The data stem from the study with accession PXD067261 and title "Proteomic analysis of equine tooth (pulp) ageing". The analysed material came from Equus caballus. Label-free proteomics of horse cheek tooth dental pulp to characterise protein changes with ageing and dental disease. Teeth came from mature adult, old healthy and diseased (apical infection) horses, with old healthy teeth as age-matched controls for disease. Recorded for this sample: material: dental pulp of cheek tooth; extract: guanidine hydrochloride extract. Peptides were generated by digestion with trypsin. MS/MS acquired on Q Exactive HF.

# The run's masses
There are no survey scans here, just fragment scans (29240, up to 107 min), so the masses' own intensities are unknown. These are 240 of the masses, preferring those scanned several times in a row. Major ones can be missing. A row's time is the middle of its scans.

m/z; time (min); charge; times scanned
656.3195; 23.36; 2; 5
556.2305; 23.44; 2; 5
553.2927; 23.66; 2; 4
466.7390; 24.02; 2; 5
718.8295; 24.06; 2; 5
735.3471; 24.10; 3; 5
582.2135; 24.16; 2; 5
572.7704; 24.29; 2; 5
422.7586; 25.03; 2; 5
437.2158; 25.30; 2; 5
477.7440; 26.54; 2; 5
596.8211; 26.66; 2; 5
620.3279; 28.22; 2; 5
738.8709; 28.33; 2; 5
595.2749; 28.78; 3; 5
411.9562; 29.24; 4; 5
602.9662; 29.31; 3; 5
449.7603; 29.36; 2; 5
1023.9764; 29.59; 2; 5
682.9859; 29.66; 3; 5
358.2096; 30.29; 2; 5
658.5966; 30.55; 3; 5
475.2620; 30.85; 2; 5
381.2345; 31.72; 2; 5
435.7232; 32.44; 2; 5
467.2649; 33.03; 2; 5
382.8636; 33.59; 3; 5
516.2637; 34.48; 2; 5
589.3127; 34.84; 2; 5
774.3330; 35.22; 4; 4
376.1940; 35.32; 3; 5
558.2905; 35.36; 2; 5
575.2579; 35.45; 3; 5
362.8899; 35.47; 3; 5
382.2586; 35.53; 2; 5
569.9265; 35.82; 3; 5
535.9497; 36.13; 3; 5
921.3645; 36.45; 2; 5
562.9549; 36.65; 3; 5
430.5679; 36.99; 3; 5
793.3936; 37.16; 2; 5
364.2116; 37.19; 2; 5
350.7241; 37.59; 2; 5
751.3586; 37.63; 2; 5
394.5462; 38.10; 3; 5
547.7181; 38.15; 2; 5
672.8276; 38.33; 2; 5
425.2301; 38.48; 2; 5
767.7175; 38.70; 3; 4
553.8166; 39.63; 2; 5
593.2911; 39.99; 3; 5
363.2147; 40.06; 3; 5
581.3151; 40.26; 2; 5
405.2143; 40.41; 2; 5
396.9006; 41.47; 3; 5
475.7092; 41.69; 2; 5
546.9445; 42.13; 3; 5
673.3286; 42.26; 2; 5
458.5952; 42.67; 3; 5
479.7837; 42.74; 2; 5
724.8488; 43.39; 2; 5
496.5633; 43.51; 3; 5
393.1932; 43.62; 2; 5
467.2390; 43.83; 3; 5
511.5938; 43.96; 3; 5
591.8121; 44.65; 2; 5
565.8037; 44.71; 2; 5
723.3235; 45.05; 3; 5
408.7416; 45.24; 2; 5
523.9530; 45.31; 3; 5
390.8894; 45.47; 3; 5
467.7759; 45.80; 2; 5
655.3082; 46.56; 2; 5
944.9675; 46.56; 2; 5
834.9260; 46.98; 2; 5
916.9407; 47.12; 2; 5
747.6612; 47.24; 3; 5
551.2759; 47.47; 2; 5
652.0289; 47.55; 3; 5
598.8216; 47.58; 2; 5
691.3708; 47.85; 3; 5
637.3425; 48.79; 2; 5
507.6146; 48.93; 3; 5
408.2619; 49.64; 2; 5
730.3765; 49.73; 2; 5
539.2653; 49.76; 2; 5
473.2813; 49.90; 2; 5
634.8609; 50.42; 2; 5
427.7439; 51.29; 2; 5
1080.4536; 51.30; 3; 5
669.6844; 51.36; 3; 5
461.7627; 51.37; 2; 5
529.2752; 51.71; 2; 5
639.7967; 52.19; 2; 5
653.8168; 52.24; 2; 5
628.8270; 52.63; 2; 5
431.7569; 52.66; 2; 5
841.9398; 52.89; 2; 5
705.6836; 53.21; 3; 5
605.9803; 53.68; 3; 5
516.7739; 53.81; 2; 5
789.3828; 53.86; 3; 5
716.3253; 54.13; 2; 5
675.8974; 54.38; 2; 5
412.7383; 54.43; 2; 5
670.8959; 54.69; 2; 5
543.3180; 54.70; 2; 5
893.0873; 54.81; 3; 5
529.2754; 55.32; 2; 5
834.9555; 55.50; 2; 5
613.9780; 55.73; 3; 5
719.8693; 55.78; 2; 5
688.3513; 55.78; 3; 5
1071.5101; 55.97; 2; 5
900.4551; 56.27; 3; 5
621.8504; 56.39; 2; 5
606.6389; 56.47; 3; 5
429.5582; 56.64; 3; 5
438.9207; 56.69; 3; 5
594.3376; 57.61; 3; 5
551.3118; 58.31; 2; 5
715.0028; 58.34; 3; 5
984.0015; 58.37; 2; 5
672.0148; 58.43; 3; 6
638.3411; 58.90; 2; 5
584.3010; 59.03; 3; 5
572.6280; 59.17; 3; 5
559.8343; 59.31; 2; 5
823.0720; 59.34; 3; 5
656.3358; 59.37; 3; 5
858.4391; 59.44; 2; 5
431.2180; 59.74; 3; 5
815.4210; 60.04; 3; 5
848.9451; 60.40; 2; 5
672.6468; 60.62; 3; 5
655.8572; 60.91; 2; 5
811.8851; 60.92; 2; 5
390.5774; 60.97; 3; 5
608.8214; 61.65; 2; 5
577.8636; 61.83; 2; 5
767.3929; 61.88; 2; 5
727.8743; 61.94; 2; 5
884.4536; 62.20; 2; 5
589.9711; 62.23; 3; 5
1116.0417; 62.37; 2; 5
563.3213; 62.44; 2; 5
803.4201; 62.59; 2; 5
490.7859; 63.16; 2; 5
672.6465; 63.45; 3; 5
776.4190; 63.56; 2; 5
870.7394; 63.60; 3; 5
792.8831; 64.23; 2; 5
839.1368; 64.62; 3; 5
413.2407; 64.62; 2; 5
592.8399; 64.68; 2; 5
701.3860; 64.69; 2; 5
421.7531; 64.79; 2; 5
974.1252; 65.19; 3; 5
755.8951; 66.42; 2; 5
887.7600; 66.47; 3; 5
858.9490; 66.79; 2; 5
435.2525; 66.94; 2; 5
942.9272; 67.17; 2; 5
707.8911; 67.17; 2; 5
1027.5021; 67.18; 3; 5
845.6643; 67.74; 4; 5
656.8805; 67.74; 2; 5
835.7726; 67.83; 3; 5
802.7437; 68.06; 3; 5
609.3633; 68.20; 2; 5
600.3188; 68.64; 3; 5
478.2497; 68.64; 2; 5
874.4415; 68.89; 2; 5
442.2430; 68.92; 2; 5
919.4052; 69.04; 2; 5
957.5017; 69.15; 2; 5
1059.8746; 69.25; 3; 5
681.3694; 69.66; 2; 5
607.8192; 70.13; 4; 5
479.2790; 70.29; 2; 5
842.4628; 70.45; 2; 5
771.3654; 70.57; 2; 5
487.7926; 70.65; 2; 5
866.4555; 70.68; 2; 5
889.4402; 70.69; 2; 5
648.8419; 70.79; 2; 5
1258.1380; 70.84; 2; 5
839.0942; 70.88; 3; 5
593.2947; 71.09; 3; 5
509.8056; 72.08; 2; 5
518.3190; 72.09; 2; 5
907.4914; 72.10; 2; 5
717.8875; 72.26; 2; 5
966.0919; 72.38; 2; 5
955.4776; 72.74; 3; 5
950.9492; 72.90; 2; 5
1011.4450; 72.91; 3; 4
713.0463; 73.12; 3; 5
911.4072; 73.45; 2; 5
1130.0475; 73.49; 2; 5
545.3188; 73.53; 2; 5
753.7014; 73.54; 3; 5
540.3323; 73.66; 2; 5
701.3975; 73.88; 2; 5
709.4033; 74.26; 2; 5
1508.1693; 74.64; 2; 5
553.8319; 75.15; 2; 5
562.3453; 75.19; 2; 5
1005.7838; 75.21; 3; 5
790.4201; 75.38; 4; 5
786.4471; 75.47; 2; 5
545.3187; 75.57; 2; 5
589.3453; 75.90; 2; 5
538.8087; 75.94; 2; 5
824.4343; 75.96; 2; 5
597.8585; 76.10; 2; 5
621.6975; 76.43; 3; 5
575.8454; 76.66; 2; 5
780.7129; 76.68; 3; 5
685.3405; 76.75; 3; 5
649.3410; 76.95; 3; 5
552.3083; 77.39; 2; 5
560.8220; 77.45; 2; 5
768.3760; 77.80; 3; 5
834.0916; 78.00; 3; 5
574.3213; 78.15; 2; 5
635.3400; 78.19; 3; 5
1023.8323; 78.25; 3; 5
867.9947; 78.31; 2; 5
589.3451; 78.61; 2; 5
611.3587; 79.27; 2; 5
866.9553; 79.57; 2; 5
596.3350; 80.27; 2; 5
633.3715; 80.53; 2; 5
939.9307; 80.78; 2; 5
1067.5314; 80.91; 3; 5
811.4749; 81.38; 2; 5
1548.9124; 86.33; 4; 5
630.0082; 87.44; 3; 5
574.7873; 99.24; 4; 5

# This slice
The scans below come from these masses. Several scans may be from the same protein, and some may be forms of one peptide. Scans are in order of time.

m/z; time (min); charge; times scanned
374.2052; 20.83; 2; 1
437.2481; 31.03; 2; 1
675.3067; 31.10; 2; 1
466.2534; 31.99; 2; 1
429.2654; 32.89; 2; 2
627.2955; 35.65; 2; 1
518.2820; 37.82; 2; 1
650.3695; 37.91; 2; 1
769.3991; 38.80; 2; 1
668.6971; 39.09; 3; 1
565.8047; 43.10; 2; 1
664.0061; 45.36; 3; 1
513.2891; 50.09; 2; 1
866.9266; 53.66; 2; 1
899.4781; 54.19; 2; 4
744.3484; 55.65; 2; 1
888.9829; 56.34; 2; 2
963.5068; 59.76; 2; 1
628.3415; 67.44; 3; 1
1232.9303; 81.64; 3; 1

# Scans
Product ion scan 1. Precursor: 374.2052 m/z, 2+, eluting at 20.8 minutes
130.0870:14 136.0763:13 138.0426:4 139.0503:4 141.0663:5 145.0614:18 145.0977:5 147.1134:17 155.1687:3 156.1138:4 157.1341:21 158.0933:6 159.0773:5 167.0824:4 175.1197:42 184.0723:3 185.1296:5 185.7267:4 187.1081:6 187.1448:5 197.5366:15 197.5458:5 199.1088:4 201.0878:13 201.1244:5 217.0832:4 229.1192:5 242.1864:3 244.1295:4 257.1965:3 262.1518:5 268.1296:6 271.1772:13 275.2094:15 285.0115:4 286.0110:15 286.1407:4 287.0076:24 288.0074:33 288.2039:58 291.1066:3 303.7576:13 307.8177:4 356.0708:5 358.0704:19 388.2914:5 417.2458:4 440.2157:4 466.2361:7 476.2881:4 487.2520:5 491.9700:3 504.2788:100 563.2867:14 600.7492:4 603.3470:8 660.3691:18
Likeliest peptide: SGVSEIR [secure, 99%]
Source protein: Heat shock protein beta-1 (HSPB1, A0A3Q2GTN6)
Fragment matches: b2 at 145.0614, y1-NH3 at 158.0933, y1 at 175.1197, int(VS) at 187.1081, int(SE) at 217.0832, b3 at 244.1295, y2-NH3 at 271.1772, y2 at 288.2039, y3 at 417.2458, y4-NH3 at 487.2520, y4 at 504.2788, y5 at 603.3470, y6 at 660.3691

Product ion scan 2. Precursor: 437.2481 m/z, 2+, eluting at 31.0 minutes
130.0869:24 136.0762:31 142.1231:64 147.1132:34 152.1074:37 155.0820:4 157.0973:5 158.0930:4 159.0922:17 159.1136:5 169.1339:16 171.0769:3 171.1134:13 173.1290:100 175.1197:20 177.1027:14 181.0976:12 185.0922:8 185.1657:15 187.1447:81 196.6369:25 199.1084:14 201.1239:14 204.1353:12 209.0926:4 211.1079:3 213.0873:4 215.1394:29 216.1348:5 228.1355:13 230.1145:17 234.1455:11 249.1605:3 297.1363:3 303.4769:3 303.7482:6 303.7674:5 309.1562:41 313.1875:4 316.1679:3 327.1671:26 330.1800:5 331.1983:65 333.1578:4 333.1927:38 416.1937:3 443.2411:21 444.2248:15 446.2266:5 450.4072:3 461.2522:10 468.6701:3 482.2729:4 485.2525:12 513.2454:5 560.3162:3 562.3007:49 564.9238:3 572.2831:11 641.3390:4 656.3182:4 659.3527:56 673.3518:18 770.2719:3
Likeliest peptide: LTPTQWK [secure, 99%]
Source protein: Immmunoglobulin lambda light chain variable region (IGL, A0A0A1E487)
Fragment matches: y1-NH3 at 130.0869, y1 at 147.1132, imm. W at 159.0922, a2 at 187.1447, b2 at 215.1394, int(PTQ-H2O) at 309.1562, y2-NH3 at 316.1679, int(PTQ) at 327.1671, y5++ at 330.1800, y2 at 333.1927, int(TQW) at 416.1937, y3-H2O at 443.2411, y3-NH3 at 444.2248, y3 at 461.2522, int(PTQW) at 513.2454, y4 at 562.3007, y5-H2O at 641.3390, y5 at 659.3527

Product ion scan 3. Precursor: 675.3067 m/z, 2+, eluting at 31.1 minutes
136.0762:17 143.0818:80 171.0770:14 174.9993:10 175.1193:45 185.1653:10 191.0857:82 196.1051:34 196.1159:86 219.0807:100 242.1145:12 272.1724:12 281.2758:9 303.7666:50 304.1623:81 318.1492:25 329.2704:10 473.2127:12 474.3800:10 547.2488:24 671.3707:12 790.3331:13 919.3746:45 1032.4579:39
Likeliest peptide: SMVIENEAGDER [secure, 99%]
Source protein: Inter-alpha-trypsin inhibitor heavy chain 2 (ITIH2, F7DAF6)
Fragment matches: y1 at 175.1193, a2 at 191.0857, b2 at 219.0807, y2 at 304.1623, b3 at 318.1492, y5 at 547.2488, y7 at 790.3331, y8 at 919.3746, y9 at 1032.4579

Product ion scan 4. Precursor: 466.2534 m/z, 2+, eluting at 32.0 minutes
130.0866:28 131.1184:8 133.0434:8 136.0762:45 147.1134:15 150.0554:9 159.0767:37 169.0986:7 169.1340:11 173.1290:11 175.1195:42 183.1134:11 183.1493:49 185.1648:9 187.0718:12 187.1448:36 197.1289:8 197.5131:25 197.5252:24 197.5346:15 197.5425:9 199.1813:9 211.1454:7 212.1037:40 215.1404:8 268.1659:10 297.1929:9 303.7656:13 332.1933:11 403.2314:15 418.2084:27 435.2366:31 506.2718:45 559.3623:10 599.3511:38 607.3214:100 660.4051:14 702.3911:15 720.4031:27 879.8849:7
Likeliest peptide: GGPLTAPYR [secure, 99%]
Source protein: Carbonic anhydrase 3 (CA3, P07450)
Fragment matches: imm. Y at 136.0762, int(AP) at 169.0986, y1 at 175.1195, int(PL-CO) at 183.1493, int(LT-CO) at 187.1448, int(LT-H2O) at 197.1289, int(PL) at 211.1454, b3 at 212.1037, int(LT) at 215.1404, int(GPL) at 268.1659, y3-NH3 at 418.2084, y3 at 435.2366, y4 at 506.2718, y5 at 607.3214, y6-H2O at 702.3911, y6 at 720.4031

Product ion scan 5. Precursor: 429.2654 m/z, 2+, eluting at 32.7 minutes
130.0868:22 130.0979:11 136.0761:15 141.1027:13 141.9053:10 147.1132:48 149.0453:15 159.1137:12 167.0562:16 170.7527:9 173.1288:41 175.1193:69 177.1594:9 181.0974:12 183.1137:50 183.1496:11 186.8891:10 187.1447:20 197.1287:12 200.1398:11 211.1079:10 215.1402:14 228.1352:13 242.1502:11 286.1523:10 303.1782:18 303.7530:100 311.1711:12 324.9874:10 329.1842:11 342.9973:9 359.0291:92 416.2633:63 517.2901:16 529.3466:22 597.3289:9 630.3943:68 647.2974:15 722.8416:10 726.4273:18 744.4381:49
Likeliest peptide: LNTLLQR [secure, 99%]
Source protein: Heterogeneous nuclear ribonucleoprotein U (HNRNPU, A0A9L0RMH2)
Fragment matches: y1 at 175.1193, a2 at 200.1398, b2-NH3 at 211.1079, b2 at 228.1352, y2-NH3 at 286.1523, y2 at 303.1782, b3-H2O at 311.1711, b3 at 329.1842, y3 at 416.2633, y4 at 529.3466, y5 at 630.3943, y6-H2O at 726.4273, y6 at 744.4381

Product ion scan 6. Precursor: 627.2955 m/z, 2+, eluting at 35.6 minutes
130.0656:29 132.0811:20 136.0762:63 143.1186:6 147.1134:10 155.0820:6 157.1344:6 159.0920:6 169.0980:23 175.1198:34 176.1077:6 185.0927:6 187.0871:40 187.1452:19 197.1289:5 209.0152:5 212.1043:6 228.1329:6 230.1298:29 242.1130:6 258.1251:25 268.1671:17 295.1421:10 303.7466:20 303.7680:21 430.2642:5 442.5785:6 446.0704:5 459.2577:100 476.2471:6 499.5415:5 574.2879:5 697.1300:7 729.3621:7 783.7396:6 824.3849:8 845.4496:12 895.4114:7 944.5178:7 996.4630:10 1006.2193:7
Likeliest peptide: AWTASYDPGSAK [secure, 99%]
Source protein: Carbonic anhydrase 3 (CA3, P07450)
Fragment matches: imm. Y at 136.0762, y1 at 147.1134, int(PG) at 155.0820, imm. W at 159.0920, a2 at 230.1298, int(PGS) at 242.1130, b2 at 258.1251, y5 at 459.2577, y6 at 574.2879, y8 at 824.3849, y9 at 895.4114, y10 at 996.4630

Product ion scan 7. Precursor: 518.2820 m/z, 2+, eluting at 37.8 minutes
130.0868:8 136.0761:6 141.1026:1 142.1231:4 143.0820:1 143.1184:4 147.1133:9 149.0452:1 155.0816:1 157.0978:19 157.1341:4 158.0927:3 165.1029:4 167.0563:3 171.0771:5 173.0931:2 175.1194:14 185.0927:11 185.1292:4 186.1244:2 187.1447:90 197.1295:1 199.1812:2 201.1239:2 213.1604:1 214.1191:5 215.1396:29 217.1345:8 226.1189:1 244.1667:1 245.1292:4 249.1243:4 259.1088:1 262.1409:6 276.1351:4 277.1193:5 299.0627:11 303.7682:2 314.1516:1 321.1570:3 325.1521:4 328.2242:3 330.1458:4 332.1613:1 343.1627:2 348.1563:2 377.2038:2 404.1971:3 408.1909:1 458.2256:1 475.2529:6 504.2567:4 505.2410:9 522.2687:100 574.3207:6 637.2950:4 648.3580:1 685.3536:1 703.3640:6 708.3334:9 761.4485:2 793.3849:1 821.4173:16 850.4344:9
Likeliest peptide: TLLADPSYR [probable, 90%]
Source protein: Stress-induced-phosphoprotein 1 (STIP1, F7E1X2)
Fragment matches: imm. Y at 136.0761, int(LA-CO) at 157.1341, y1-NH3 at 158.0927, y1 at 175.1194, int(LA) at 185.1292, a2 at 187.1447, b2-H2O at 197.1295, b2 at 215.1396, y2-NH3 at 321.1570, b3 at 328.2242, int(PSY-H2O) at 330.1458, int(PSY) at 348.1563, y3-NH3 at 408.1909, y4-H2O at 504.2567, y4-NH3 at 505.2410, y4 at 522.2687, y5 at 637.2950, y6 at 708.3334, y7 at 821.4173
Another precursor seems to contribute: SPFEVNVDK, 2+, precursor 517.76. Ions: y1 at 147.1133, b2 at 185.0927, y2 at 262.1409, b3 at 332.1613, y4 at 475.2529, y5 at 574.3207, y6 at 703.3640, y7 at 850.4344

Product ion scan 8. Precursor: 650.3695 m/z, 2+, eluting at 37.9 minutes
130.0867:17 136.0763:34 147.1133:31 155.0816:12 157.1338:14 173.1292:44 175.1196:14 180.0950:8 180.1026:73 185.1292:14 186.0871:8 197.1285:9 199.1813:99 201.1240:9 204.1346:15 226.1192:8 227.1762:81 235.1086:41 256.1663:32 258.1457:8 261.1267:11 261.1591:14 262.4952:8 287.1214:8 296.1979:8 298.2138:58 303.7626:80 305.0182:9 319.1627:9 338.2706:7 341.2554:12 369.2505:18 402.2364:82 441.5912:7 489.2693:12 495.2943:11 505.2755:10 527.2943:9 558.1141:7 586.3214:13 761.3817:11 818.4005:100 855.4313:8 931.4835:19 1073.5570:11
Likeliest peptide: LLAALGGNTSPSAK [secure, 99%]
Source protein: Large ribosomal subunit protein P2 (RPLP2, H9GZL8)
Fragment matches: y1-NH3 at 130.0867, y1 at 147.1133, int(LA-CO) at 157.1338, int(LA) at 185.1292, a2 at 199.1813, y2-NH3 at 201.1240, b2 at 227.1762, int(LAA) at 256.1663, b3 at 298.2138, a4 at 341.2554, b4 at 369.2505, y4 at 402.2364, y5 at 489.2693, y8 at 761.3817, y9 at 818.4005, y10 at 931.4835, y12 at 1073.5570

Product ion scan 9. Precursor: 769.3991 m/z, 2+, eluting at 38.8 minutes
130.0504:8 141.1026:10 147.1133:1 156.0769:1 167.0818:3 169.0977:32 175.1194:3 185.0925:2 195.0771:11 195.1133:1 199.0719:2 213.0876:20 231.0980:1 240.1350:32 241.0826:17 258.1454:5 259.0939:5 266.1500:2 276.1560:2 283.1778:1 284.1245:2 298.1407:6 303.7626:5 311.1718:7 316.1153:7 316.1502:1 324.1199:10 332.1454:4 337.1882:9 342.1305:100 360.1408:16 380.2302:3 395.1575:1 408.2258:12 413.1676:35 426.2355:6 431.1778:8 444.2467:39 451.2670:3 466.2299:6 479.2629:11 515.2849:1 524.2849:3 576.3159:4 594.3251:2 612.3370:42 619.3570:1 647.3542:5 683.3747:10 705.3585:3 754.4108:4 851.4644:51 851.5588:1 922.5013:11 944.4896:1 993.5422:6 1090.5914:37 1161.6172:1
Likeliest peptide: SETAPVAPTAPAPAEK picked at isotope +1 [uncertain, 55%]
Source protein: a variant or close relative of H1.2 linker histone, cluster member (H1-2, A0A9L0RHQ8), if the peptide is right
Fragment matches: y1 at 147.1133, b2-H2O at 199.0719, y2-H2O at 258.1454, y2 at 276.1560, y4-H2O at 426.2355, y4 at 444.2467, y5 at 515.2849, y6-H2O at 594.3251, y6 at 612.3370, y7 at 683.3747

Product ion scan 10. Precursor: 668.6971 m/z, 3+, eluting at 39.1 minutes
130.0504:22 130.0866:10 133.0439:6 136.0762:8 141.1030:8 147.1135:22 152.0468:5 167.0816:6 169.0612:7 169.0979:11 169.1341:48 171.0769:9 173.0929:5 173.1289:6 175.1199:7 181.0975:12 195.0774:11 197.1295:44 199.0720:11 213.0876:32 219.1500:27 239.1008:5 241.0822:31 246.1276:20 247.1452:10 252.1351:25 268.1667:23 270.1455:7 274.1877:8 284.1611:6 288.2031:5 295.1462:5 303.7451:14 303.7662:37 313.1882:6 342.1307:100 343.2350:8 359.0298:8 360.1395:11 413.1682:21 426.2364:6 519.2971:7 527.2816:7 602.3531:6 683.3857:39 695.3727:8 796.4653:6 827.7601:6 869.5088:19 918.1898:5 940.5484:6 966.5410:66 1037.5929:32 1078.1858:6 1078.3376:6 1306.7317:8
Likeliest peptide: [+42.0106]-SETAPVAPTAPAPAEKTPVK [probable, 90%]
Source protein: a variant or close relative of H1.2 linker histone, cluster member (H1-2, A0A9L0RHQ8)
Fragment matches: b1 at 130.0504, y1-NH3 at 130.0866, y1 at 147.1135, b2-H2O at 241.0822, int(TAP-H2O) at 252.1351, int(APV) at 268.1667, int(TAP) at 270.1455, b3-H2O at 342.1307, y3 at 343.2350, b3 at 360.1395, b4-H2O at 413.1682, int(PAEK) at 426.2364, y10++ at 519.2971, int(PAEKT) at 527.2816, y8 at 869.5088, y9 at 940.5484, y10 at 1037.5929, y13 at 1306.7317

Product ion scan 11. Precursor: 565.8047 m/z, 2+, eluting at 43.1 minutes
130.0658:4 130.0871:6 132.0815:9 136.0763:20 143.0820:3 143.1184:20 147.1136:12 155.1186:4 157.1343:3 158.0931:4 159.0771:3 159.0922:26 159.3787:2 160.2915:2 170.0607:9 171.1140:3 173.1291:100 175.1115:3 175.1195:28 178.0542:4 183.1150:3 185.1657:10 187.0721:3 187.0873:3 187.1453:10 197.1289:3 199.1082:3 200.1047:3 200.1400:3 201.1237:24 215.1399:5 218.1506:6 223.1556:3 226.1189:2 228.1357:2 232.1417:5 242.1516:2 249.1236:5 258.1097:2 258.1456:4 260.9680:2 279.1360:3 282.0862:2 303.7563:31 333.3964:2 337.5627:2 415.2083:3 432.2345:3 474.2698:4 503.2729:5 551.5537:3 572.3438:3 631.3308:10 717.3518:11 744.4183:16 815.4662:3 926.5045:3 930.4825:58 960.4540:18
Likeliest peptide: unidentified

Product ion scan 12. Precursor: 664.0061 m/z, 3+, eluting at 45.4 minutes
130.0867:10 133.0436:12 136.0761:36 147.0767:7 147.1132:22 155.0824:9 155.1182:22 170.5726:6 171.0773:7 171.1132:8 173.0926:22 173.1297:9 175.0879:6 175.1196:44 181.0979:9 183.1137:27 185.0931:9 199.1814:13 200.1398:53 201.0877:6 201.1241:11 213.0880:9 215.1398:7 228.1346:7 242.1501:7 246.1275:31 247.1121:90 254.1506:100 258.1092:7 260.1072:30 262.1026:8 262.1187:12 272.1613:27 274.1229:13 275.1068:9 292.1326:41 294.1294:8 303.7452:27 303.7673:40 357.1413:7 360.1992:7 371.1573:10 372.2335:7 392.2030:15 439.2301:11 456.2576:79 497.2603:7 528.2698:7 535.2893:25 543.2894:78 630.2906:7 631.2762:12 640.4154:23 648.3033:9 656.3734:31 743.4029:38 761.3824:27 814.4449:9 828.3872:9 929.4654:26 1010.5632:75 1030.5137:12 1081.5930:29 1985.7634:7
Likeliest peptide: QKEFDPTITDASLSPPSR picked at isotope +1 [secure, 99%]
Source protein: Caldesmon 1 (CALD1, A0A3Q2HWP2)
Fragment matches: y1 at 175.1196, b3-NH3++ at 185.0931, int(ASL-H2O) at 254.1506, int(ASL) at 272.1613, y4-NH3 at 439.2301, y4 at 456.2576, int(PTITD) at 528.2698, y5 at 543.2894, b5-H2O at 630.2906, b5-NH3 at 631.2762, b5 at 648.3033, y6 at 656.3734, y7 at 743.4029, y8 at 814.4449, b7-H2O at 828.3872, y9 at 929.4654, y10 at 1030.5137

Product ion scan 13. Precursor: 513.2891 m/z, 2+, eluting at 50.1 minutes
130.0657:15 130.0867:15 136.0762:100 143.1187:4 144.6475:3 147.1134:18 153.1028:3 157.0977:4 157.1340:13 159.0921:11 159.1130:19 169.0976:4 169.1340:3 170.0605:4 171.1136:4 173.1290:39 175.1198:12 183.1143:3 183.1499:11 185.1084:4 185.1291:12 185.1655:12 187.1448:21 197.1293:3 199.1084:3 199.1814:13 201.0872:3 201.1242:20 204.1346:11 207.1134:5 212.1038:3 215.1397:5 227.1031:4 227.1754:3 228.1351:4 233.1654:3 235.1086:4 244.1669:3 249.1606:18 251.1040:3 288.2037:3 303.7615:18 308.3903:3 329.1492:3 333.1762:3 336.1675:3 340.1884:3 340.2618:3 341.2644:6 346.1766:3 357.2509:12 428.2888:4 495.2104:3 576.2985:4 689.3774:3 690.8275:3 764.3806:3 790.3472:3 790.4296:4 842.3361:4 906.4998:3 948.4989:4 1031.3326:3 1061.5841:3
Likeliest peptide: ILFSDVFGK [outside chance, 30%]
Source protein: SOSS complex subunit B2 (NABP1, A0A9L0RXP3), if the peptide is right
Fragment matches: y1-NH3 at 130.0867, y1 at 147.1134, a2 at 199.1814, y2 at 204.1346, b2 at 227.1754, b5 at 576.2985
Another precursor seems to contribute: LYSILGTTLKDEGK, 3+, precursor 513.29. Ions: y3 at 333.1762, y7 at 790.4296, y9 at 948.4989, y10 at 1061.5841

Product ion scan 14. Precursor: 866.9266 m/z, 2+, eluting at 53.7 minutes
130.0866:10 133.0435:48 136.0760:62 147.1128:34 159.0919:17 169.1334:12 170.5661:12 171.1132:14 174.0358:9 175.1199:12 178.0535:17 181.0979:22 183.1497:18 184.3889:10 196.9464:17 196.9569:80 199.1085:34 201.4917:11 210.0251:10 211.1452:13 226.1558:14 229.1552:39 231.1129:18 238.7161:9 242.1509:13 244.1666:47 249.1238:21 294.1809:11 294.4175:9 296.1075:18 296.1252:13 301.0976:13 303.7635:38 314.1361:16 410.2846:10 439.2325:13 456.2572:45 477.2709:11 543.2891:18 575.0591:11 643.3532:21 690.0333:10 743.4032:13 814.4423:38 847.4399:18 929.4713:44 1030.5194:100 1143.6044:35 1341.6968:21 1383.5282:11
Likeliest peptide: EFDPTITDASLSPPSR [secure, 99%]
Source protein: Caldesmon 1 (CALD1, A0A3Q2HWP2)
Fragment matches: y1 at 175.1199, a2 at 249.1238, int(DPT-H2O) at 296.1252, int(DPT) at 314.1361, y4-NH3 at 439.2325, y4 at 456.2572, y5 at 543.2891, y7 at 743.4032, y8 at 814.4423, y9 at 929.4713, y10 at 1030.5194, y11 at 1143.6044, y13 at 1341.6968

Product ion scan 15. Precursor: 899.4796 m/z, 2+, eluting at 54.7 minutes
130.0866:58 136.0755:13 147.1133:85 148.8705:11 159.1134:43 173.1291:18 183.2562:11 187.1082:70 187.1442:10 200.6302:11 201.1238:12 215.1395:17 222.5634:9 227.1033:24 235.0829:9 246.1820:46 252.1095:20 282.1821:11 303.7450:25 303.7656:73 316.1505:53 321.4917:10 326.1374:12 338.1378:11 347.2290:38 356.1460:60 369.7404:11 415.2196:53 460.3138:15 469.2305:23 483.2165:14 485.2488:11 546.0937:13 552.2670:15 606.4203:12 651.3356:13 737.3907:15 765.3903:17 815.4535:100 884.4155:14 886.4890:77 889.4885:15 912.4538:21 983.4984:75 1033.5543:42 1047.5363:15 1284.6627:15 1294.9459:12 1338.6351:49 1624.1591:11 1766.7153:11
Likeliest peptide: VSLDVNHFAPEELTVK [secure, 99%]
Source protein: Heat shock protein beta-1 (HSPB1, A0A3Q2GTN6)
Fragment matches: y1-NH3 at 130.0866, y1 at 147.1133, a2 at 159.1134, int(SL-CO) at 173.1291, b2 at 187.1082, int(LT-CO) at 187.1442, int(SL) at 201.1238, int(LT) at 215.1395, int(PE) at 227.1033, y2 at 246.1820, int(NH) at 252.1095, b3-H2O at 282.1821, int(SLD) at 316.1505, int(PEE-H2O) at 338.1378, y3 at 347.2290, int(PEE) at 356.1460, b4 at 415.2196, y4 at 460.3138, int(PEEL) at 469.2305, a7 at 737.3907, b7 at 765.3903, y7 at 815.4535, y8 at 886.4890, b8 at 912.4538, b9 at 983.4984, y9 at 1033.5543, y11 at 1284.6627, b12 at 1338.6351

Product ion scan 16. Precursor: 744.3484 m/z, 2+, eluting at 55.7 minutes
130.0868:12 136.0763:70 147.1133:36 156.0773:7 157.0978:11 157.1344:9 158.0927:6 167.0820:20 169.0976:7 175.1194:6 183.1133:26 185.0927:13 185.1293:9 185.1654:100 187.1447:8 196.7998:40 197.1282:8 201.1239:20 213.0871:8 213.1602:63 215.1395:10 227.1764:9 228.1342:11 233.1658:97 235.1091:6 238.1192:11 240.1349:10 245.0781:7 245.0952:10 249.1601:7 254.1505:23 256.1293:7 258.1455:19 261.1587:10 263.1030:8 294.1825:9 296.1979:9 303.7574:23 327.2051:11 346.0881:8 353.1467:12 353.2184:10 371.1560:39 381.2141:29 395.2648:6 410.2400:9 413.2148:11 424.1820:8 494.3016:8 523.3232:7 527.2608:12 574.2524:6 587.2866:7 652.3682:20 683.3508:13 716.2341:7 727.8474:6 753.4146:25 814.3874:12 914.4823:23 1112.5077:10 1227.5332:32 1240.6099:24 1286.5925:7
Likeliest peptide: LFDDDETGTISFK [secure, 99%]
Source protein: Centrin-2-like protein (A0A9R1SRM0)
Fragment matches: y1-NH3 at 130.0868, y1 at 147.1133, a2 at 233.1658, b2 at 261.1587, y2 at 294.1825, int(DDD) at 346.0881, y3 at 381.2141, y4 at 494.3016, y6 at 652.3682, y7 at 753.4146, y10 at 1112.5077, y11 at 1227.5332

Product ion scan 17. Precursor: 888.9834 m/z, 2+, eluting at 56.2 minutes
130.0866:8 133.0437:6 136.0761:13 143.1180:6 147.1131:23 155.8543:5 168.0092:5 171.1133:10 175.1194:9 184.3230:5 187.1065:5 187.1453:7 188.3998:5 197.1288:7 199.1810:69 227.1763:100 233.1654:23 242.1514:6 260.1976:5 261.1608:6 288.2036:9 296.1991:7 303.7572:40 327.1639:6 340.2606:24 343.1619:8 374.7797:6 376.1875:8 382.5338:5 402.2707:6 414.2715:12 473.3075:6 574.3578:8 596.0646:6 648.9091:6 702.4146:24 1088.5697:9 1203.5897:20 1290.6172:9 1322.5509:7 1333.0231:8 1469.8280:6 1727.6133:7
Likeliest peptide: LLLFSDGNSQGATAAAIK [secure, 99%]
Source protein: Collagen alpha-1(VI) chain (COL6A1, A0A3Q2KM06)
Fragment matches: y1-NH3 at 130.0866, y1 at 147.1131, a2 at 199.1810, b2 at 227.1763, int(LF-CO) at 233.1654, y2 at 260.1976, int(LF) at 261.1608, b3 at 340.2606, y4 at 402.2707, y5 at 473.3075, b5 at 574.3578, y8 at 702.4146, y12 at 1088.5697, b12 at 1203.5897, y14 at 1290.6172

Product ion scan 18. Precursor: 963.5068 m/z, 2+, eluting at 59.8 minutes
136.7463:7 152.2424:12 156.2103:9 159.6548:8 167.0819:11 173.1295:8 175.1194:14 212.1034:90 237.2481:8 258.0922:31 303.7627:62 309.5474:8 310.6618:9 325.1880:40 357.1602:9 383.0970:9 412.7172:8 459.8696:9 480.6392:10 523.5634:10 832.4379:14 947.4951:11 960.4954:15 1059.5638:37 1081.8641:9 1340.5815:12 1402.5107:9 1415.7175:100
Likeliest peptide: VSPNLPC[+57.0215]VVQEGAVVMAR [probable, 90%]
Source protein: Pyrroline-5-carboxylate reductase (PYCR3, F6UGK7)
Fragment matches: y1 at 175.1194, int(PNL) at 325.1880, int(PC[+57.0215]V) at 357.1602, y8 at 832.4379, y9 at 960.4954, y10 at 1059.5638, y13 at 1415.7175

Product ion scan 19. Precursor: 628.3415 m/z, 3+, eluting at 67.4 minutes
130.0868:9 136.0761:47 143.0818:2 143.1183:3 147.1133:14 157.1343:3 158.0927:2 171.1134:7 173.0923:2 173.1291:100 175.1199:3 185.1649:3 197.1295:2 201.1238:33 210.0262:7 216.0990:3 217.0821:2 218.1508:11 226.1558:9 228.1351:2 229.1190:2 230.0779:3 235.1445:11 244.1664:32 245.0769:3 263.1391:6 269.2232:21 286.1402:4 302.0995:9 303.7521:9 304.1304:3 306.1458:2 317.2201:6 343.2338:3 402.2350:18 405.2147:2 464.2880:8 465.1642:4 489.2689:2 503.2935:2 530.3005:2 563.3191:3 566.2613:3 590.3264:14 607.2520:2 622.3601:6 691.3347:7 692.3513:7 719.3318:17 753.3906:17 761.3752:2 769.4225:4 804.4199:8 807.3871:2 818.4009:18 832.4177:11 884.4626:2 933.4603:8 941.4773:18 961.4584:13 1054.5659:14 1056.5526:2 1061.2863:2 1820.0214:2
Relative to scan 8, the neutral mass is about 583.28 Da heavier. Shared peaks include scan 8's y1, y4, y5, y8 and y9.
Likeliest peptide: YVASYLLAALGGNTSPSAK [probable, 90%]
Source protein: Large ribosomal subunit protein P2 (RPLP2, H9GZL8)
Fragment matches: y1-NH3 at 130.0868, imm. Y at 136.0761, y1 at 147.1133, y2-NH3 at 201.1238, y2 at 218.1508, int(LGG) at 228.1351, a2 at 235.1445, b2 at 263.1391, int(TSP) at 286.1402, y4 at 402.2350, y5 at 489.2689, b5-H2O at 566.2613, y8 at 761.3752, y9 at 818.4009

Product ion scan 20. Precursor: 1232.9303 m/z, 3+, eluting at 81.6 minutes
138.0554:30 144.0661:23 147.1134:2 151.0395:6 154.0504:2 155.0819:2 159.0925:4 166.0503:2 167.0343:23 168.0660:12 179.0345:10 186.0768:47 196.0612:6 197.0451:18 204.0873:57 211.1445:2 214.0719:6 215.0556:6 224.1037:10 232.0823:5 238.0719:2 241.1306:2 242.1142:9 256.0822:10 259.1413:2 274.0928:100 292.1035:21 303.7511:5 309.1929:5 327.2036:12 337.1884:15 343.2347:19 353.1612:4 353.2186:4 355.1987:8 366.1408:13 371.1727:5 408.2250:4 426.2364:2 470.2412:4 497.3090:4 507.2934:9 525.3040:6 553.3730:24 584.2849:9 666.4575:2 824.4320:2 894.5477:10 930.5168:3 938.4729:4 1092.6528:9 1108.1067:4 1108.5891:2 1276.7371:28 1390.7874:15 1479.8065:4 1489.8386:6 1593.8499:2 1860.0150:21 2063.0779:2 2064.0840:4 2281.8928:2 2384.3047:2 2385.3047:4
Likeliest peptide: VAPGSIPSWVNPSPTPMIPLPVK plus O-linked sugar of composition HexNAc2Hex2NeuAc2 (+1312.455 Da), site not determined [probable, 90%]
Source protein: Inter-alpha-trypsin inhibitor heavy chain 2 (ITIH2, F7DAF6)
Fragment matches: HexNAc fragment oxonium at 138.0554, HexNAc fragment oxonium at 144.0661, y1 at 147.1134, int(PG) at 155.0819, imm. W at 159.0925, HexNAc-2H2O oxonium at 168.0660, HexNAc-H2O oxonium at 186.0768, HexNAc oxonium at 204.0873, int(IP) at 211.1445, int(PGS-H2O) at 224.1037, int(PGS) at 242.1142, NeuAc-H2O oxonium at 274.0928, NeuAc oxonium at 292.1035, y3 at 343.2347, int(PSW-H2O) at 353.1612, int(PGSI) at 355.1987, HexHexNAc oxonium at 366.1408, int(PSW) at 371.1727, int(PSWV) at 470.2412, a6 at 497.3090, b6-H2O at 507.2934, b6 at 525.3040, y5 at 553.3730, int(PSWVN) at 584.2849, y6 at 666.4575, y8 at 894.5477, y17++ at 930.5168, y10 at 1092.6528, b11 at 1108.5891, y12 at 1276.7371, y13 at 1390.7874, y14 at 1489.8386, y17 at 1860.0150, Y0 at 2384.3047, Y0 isotope at 2385.3047

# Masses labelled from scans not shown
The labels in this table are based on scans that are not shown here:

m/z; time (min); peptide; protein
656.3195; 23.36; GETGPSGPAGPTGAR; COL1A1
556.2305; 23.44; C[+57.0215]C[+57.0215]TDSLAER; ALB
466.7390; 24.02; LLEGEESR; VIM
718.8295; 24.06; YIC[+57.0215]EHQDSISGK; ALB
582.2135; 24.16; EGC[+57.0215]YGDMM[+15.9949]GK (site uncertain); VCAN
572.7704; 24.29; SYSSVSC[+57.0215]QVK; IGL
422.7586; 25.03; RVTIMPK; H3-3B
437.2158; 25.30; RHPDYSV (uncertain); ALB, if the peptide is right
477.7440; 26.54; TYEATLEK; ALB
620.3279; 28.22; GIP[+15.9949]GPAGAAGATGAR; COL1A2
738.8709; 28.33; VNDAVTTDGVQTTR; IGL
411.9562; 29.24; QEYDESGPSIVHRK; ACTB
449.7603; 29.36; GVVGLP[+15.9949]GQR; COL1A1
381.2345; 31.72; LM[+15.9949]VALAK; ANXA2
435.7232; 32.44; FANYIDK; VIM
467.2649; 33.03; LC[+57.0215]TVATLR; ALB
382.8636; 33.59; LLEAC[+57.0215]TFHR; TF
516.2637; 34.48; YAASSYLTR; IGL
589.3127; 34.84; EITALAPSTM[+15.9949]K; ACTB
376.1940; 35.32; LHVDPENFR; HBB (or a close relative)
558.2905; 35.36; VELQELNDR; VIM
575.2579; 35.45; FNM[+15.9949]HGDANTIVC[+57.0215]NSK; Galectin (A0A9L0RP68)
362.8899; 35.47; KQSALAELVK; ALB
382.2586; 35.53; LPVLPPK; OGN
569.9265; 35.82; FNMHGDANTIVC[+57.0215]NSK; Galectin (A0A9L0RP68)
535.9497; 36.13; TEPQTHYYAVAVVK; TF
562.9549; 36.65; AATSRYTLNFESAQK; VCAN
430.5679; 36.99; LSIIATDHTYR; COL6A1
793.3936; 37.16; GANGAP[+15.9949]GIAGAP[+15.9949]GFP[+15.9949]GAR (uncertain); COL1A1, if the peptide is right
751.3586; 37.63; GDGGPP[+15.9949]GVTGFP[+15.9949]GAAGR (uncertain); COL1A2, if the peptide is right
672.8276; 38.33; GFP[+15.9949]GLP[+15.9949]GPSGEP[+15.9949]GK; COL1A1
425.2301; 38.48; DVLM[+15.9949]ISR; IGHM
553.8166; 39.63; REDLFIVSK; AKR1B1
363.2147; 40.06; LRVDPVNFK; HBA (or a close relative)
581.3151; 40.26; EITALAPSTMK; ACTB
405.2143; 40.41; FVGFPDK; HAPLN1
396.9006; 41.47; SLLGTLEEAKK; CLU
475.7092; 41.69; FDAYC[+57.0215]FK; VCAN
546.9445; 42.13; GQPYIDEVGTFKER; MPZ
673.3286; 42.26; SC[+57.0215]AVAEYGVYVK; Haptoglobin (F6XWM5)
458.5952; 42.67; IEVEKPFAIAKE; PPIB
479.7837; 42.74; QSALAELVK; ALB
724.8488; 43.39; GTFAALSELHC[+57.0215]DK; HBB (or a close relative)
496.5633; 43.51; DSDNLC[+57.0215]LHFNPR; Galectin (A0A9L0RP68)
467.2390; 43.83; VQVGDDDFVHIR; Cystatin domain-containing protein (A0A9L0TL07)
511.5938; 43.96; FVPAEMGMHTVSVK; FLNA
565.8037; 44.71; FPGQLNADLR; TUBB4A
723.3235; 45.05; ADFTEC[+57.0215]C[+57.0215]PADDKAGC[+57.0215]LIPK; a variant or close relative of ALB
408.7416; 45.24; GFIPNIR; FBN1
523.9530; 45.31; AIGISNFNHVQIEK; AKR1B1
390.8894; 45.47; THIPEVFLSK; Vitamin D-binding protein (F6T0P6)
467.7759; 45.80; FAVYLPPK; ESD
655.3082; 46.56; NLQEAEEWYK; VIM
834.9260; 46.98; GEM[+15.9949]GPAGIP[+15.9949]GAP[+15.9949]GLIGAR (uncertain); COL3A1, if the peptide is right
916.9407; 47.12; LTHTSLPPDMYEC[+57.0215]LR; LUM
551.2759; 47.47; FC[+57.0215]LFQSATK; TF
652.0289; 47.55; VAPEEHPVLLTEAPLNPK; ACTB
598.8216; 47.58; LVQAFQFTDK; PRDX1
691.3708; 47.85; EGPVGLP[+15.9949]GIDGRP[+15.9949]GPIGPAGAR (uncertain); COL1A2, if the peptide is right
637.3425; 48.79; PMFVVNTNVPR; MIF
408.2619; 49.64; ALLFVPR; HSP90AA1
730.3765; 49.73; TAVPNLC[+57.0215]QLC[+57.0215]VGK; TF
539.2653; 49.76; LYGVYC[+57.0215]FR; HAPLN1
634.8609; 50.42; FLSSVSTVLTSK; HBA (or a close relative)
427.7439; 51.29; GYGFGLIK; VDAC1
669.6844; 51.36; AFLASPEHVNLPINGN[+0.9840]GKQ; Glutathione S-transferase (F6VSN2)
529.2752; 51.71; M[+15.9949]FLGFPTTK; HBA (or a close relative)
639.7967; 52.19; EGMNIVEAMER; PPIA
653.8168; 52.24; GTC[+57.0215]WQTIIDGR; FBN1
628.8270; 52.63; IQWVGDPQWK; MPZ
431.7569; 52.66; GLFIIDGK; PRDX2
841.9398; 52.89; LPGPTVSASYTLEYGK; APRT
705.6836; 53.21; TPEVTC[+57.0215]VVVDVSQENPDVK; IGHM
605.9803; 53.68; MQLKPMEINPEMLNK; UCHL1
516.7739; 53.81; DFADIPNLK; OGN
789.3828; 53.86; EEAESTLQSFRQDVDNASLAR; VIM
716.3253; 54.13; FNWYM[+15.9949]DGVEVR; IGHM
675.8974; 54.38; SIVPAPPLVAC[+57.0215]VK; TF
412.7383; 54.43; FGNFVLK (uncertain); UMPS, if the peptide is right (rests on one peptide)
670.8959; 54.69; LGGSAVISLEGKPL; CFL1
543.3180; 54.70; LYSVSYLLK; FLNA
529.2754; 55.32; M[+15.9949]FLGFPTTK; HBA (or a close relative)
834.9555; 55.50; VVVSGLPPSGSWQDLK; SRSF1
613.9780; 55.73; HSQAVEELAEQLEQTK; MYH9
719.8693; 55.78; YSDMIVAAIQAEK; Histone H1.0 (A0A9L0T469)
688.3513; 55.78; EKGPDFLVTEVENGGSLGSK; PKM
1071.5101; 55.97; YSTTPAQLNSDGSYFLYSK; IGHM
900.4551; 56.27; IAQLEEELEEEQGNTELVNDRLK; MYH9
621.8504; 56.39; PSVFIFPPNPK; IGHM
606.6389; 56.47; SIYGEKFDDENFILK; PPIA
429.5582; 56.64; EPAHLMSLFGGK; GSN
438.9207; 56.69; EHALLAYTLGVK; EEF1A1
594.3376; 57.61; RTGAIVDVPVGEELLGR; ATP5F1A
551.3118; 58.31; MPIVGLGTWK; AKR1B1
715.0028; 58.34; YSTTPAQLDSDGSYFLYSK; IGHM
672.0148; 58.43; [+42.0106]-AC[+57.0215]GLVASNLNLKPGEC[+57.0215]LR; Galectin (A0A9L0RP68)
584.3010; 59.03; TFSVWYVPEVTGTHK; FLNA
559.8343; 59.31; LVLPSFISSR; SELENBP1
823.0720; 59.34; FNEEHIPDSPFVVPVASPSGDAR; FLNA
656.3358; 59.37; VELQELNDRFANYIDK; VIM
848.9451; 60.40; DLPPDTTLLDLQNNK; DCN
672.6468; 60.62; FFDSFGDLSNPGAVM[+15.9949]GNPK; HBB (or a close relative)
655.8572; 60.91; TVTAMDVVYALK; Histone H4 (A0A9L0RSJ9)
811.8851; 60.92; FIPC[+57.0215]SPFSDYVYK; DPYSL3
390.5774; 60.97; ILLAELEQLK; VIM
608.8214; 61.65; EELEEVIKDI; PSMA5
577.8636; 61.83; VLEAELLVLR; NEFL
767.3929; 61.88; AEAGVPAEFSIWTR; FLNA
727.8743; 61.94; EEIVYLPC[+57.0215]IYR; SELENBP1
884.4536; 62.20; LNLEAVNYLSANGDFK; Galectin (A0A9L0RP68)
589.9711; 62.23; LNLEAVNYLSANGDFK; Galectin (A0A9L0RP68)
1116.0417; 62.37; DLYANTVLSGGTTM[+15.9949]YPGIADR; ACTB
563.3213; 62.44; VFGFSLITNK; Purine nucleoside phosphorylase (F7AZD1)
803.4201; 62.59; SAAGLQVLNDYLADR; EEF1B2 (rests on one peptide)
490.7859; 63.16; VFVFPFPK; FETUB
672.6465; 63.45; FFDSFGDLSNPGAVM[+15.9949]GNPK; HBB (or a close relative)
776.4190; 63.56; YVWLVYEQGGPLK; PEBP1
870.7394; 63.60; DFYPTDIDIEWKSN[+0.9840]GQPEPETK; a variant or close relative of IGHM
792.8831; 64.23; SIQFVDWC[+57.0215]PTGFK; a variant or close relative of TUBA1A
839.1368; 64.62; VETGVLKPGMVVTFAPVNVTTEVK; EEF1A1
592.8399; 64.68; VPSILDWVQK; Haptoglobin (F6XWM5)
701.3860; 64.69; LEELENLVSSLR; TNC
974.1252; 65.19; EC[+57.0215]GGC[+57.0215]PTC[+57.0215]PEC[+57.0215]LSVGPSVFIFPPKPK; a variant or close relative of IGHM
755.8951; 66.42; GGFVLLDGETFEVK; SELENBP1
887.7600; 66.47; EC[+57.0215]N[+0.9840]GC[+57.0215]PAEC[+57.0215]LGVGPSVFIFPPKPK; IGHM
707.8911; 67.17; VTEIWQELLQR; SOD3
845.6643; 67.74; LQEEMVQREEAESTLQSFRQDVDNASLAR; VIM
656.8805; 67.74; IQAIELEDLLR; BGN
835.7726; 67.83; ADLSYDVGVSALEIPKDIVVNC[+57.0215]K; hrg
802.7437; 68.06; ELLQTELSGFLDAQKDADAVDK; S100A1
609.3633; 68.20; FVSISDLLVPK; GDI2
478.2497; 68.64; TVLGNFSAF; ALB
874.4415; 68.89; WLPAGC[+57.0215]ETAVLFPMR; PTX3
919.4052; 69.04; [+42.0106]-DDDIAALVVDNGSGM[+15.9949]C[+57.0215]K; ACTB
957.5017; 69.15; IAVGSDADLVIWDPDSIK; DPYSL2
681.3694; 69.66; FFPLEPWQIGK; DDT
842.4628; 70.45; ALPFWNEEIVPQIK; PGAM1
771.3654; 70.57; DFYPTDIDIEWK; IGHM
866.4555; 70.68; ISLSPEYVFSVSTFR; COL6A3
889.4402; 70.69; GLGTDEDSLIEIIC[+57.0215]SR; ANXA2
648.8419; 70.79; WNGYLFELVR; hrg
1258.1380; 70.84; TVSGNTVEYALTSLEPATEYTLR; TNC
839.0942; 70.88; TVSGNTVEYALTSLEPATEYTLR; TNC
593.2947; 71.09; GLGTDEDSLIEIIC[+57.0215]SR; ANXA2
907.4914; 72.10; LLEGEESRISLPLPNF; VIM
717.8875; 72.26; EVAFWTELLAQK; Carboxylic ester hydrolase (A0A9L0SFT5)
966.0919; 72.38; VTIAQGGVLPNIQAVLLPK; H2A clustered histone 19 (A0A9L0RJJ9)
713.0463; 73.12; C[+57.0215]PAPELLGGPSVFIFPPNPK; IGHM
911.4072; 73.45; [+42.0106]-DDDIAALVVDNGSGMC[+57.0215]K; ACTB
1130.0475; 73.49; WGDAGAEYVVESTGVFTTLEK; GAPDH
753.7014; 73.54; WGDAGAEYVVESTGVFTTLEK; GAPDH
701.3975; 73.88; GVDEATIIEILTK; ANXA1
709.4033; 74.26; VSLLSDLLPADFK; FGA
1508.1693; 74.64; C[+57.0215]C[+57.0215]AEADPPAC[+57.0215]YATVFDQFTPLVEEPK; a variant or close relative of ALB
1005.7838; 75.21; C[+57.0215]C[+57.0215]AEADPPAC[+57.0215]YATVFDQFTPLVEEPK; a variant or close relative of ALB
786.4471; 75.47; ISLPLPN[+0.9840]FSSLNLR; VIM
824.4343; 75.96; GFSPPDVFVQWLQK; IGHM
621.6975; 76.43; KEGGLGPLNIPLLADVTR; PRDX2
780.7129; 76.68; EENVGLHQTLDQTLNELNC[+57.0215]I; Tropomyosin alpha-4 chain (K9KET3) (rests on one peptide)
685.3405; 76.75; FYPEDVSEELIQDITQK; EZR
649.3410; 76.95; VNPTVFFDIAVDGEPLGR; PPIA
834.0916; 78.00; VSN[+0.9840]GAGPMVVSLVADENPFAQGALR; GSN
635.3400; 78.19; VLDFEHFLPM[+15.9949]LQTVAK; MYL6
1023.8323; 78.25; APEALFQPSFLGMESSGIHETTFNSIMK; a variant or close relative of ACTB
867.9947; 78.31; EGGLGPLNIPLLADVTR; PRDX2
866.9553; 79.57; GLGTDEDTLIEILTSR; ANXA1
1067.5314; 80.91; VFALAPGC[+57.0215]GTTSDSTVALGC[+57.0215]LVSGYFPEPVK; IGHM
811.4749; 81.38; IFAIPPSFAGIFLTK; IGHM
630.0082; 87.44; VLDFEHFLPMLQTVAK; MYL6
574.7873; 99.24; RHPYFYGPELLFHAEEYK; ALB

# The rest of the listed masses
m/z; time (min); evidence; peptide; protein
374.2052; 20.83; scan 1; SGVSEIR; HSPB1
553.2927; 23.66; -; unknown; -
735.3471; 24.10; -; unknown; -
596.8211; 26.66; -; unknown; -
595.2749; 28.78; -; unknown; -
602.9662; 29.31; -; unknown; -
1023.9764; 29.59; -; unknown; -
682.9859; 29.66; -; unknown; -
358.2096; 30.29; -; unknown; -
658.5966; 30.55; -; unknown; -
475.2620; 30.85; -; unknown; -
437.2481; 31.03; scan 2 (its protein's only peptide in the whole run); LTPTQWK; IGL (rests on one peptide)
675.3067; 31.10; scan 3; SMVIENEAGDER; ITIH2
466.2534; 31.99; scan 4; GGPLTAPYR; CA3
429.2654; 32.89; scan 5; LNTLLQR; HNRNPU
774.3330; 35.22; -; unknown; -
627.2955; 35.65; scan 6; AWTASYDPGSAK; CA3
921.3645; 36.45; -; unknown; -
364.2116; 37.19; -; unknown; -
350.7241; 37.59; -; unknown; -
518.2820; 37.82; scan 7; TLLADPSYR; STIP1
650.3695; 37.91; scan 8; LLAALGGNTSPSAK; RPLP2
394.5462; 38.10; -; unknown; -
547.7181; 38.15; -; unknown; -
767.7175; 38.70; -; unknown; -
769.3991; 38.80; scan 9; SETAPVAPTAPAPAEK picked at isotope +1 (uncertain); a variant or close relative of H1-2, if the peptide is right
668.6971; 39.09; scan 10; [+42.0106]-SETAPVAPTAPAPAEKTPVK; a variant or close relative of H1-2
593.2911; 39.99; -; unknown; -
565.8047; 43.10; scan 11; unknown; -
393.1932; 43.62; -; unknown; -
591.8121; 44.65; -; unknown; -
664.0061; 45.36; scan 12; QKEFDPTITDASLSPPSR picked at isotope +1; CALD1
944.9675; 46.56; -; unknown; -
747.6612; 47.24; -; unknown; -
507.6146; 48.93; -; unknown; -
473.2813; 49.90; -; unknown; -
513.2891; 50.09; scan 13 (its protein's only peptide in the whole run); ILFSDVFGK (only a guess); NABP1, if the peptide is right (rests on one peptide)
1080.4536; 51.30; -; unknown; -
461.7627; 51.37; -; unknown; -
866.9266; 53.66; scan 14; EFDPTITDASLSPPSR; CALD1
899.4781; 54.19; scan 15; VSLDVNHFAPEELTVK; HSPB1
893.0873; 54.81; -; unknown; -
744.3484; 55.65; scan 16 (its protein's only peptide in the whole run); LFDDDETGTISFK; Centrin-2-like protein (A0A9R1SRM0) (rests on one peptide)
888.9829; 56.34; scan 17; LLLFSDGNSQGATAAAIK; COL6A1
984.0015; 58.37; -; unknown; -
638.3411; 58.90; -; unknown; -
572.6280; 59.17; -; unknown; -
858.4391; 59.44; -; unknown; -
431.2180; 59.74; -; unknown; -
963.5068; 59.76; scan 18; VSPNLPC[+57.0215]VVQEGAVVMAR; PYCR3
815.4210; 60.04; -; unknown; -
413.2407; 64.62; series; probably an ethoxylated polymer, one of a series with steps of C2H4O; -
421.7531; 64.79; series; probably an ethoxylated polymer, one of a series with steps of C2H4O; -
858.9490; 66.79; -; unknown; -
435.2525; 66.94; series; probably an ethoxylated polymer, one of a series with steps of C2H4O; -
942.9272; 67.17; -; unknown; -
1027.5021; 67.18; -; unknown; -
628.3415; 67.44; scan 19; YVASYLLAALGGNTSPSAK; RPLP2
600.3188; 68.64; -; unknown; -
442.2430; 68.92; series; probably an ethoxylated polymer, one of a series with steps of C2H4O; -
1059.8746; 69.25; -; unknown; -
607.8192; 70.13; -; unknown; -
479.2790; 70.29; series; probably an ethoxylated polymer, one of a series with steps of C2H4O; -
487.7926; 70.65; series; probably an ethoxylated polymer, one of a series with steps of C2H4O; -
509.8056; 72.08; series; probably an ethoxylated polymer, one of a series with steps of C2H4O; -
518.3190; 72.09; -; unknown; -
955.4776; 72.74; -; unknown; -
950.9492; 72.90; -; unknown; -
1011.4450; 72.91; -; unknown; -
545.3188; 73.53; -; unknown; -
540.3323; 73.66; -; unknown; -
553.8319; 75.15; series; probably an ethoxylated polymer, one of a series with steps of C2H4O; -
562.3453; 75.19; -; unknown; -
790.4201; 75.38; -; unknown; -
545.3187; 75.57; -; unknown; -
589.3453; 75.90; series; probably an ethoxylated polymer, one of a series with steps of C2H4O; -
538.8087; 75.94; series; probably an ethoxylated polymer, one of a series with steps of C2H4O; -
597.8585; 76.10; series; probably an ethoxylated polymer, one of a series with steps of C2H4O; -
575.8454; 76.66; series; probably an ethoxylated polymer, one of a series with steps of C2H4O; -
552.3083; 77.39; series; probably an ethoxylated polymer, one of a series with steps of C2H4O; -
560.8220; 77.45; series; probably an ethoxylated polymer, one of a series with steps of C2H4O; -
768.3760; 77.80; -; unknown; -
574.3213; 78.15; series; probably an ethoxylated polymer, one of a series with steps of C2H4O; -
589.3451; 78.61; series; probably an ethoxylated polymer, one of a series with steps of C2H4O; -
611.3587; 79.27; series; probably an ethoxylated polymer, one of a series with steps of C2H4O; -
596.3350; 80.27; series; probably an ethoxylated polymer, one of a series with steps of C2H4O; -
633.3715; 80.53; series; probably an ethoxylated polymer, one of a series with steps of C2H4O; -
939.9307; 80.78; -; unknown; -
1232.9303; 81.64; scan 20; VAPGSIPSWVNPSPTPMIPLPVK, carrying O-linked sugar of composition HexNAc2Hex2NeuAc2 (+1312.455 Da) at an undetermined site; ITIH2
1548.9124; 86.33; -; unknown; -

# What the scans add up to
- Scans 1 and 15: 2 peptides of Heat shock protein beta-1 (HSPB1, A0A3Q2GTN6). These scans cover residues 87-93 and 101-116 of its 189 residues.
- Scans 3 and 20: 2 peptides of Inter-alpha-trypsin inhibitor heavy chain 2 (ITIH2, F7DAF6). These scans cover residues 627-638 and 661-683 of its 946 residues.
- Scans 4 and 6: 2 peptides of Carbonic anhydrase 3 (CA3, P07450). These scans cover residues 46-57 and 81-89 of its 260 residues.
- Scans 8 and 19: 2 peptides of Large ribosomal subunit protein P2 (RPLP2, H9GZL8). These scans cover residues 3-21 of its 117 residues.
- Scans 12 and 14: 2 peptides of Caldesmon 1 (CALD1, A0A3Q2HWP2). These scans cover residues 118-135 of its 537 residues.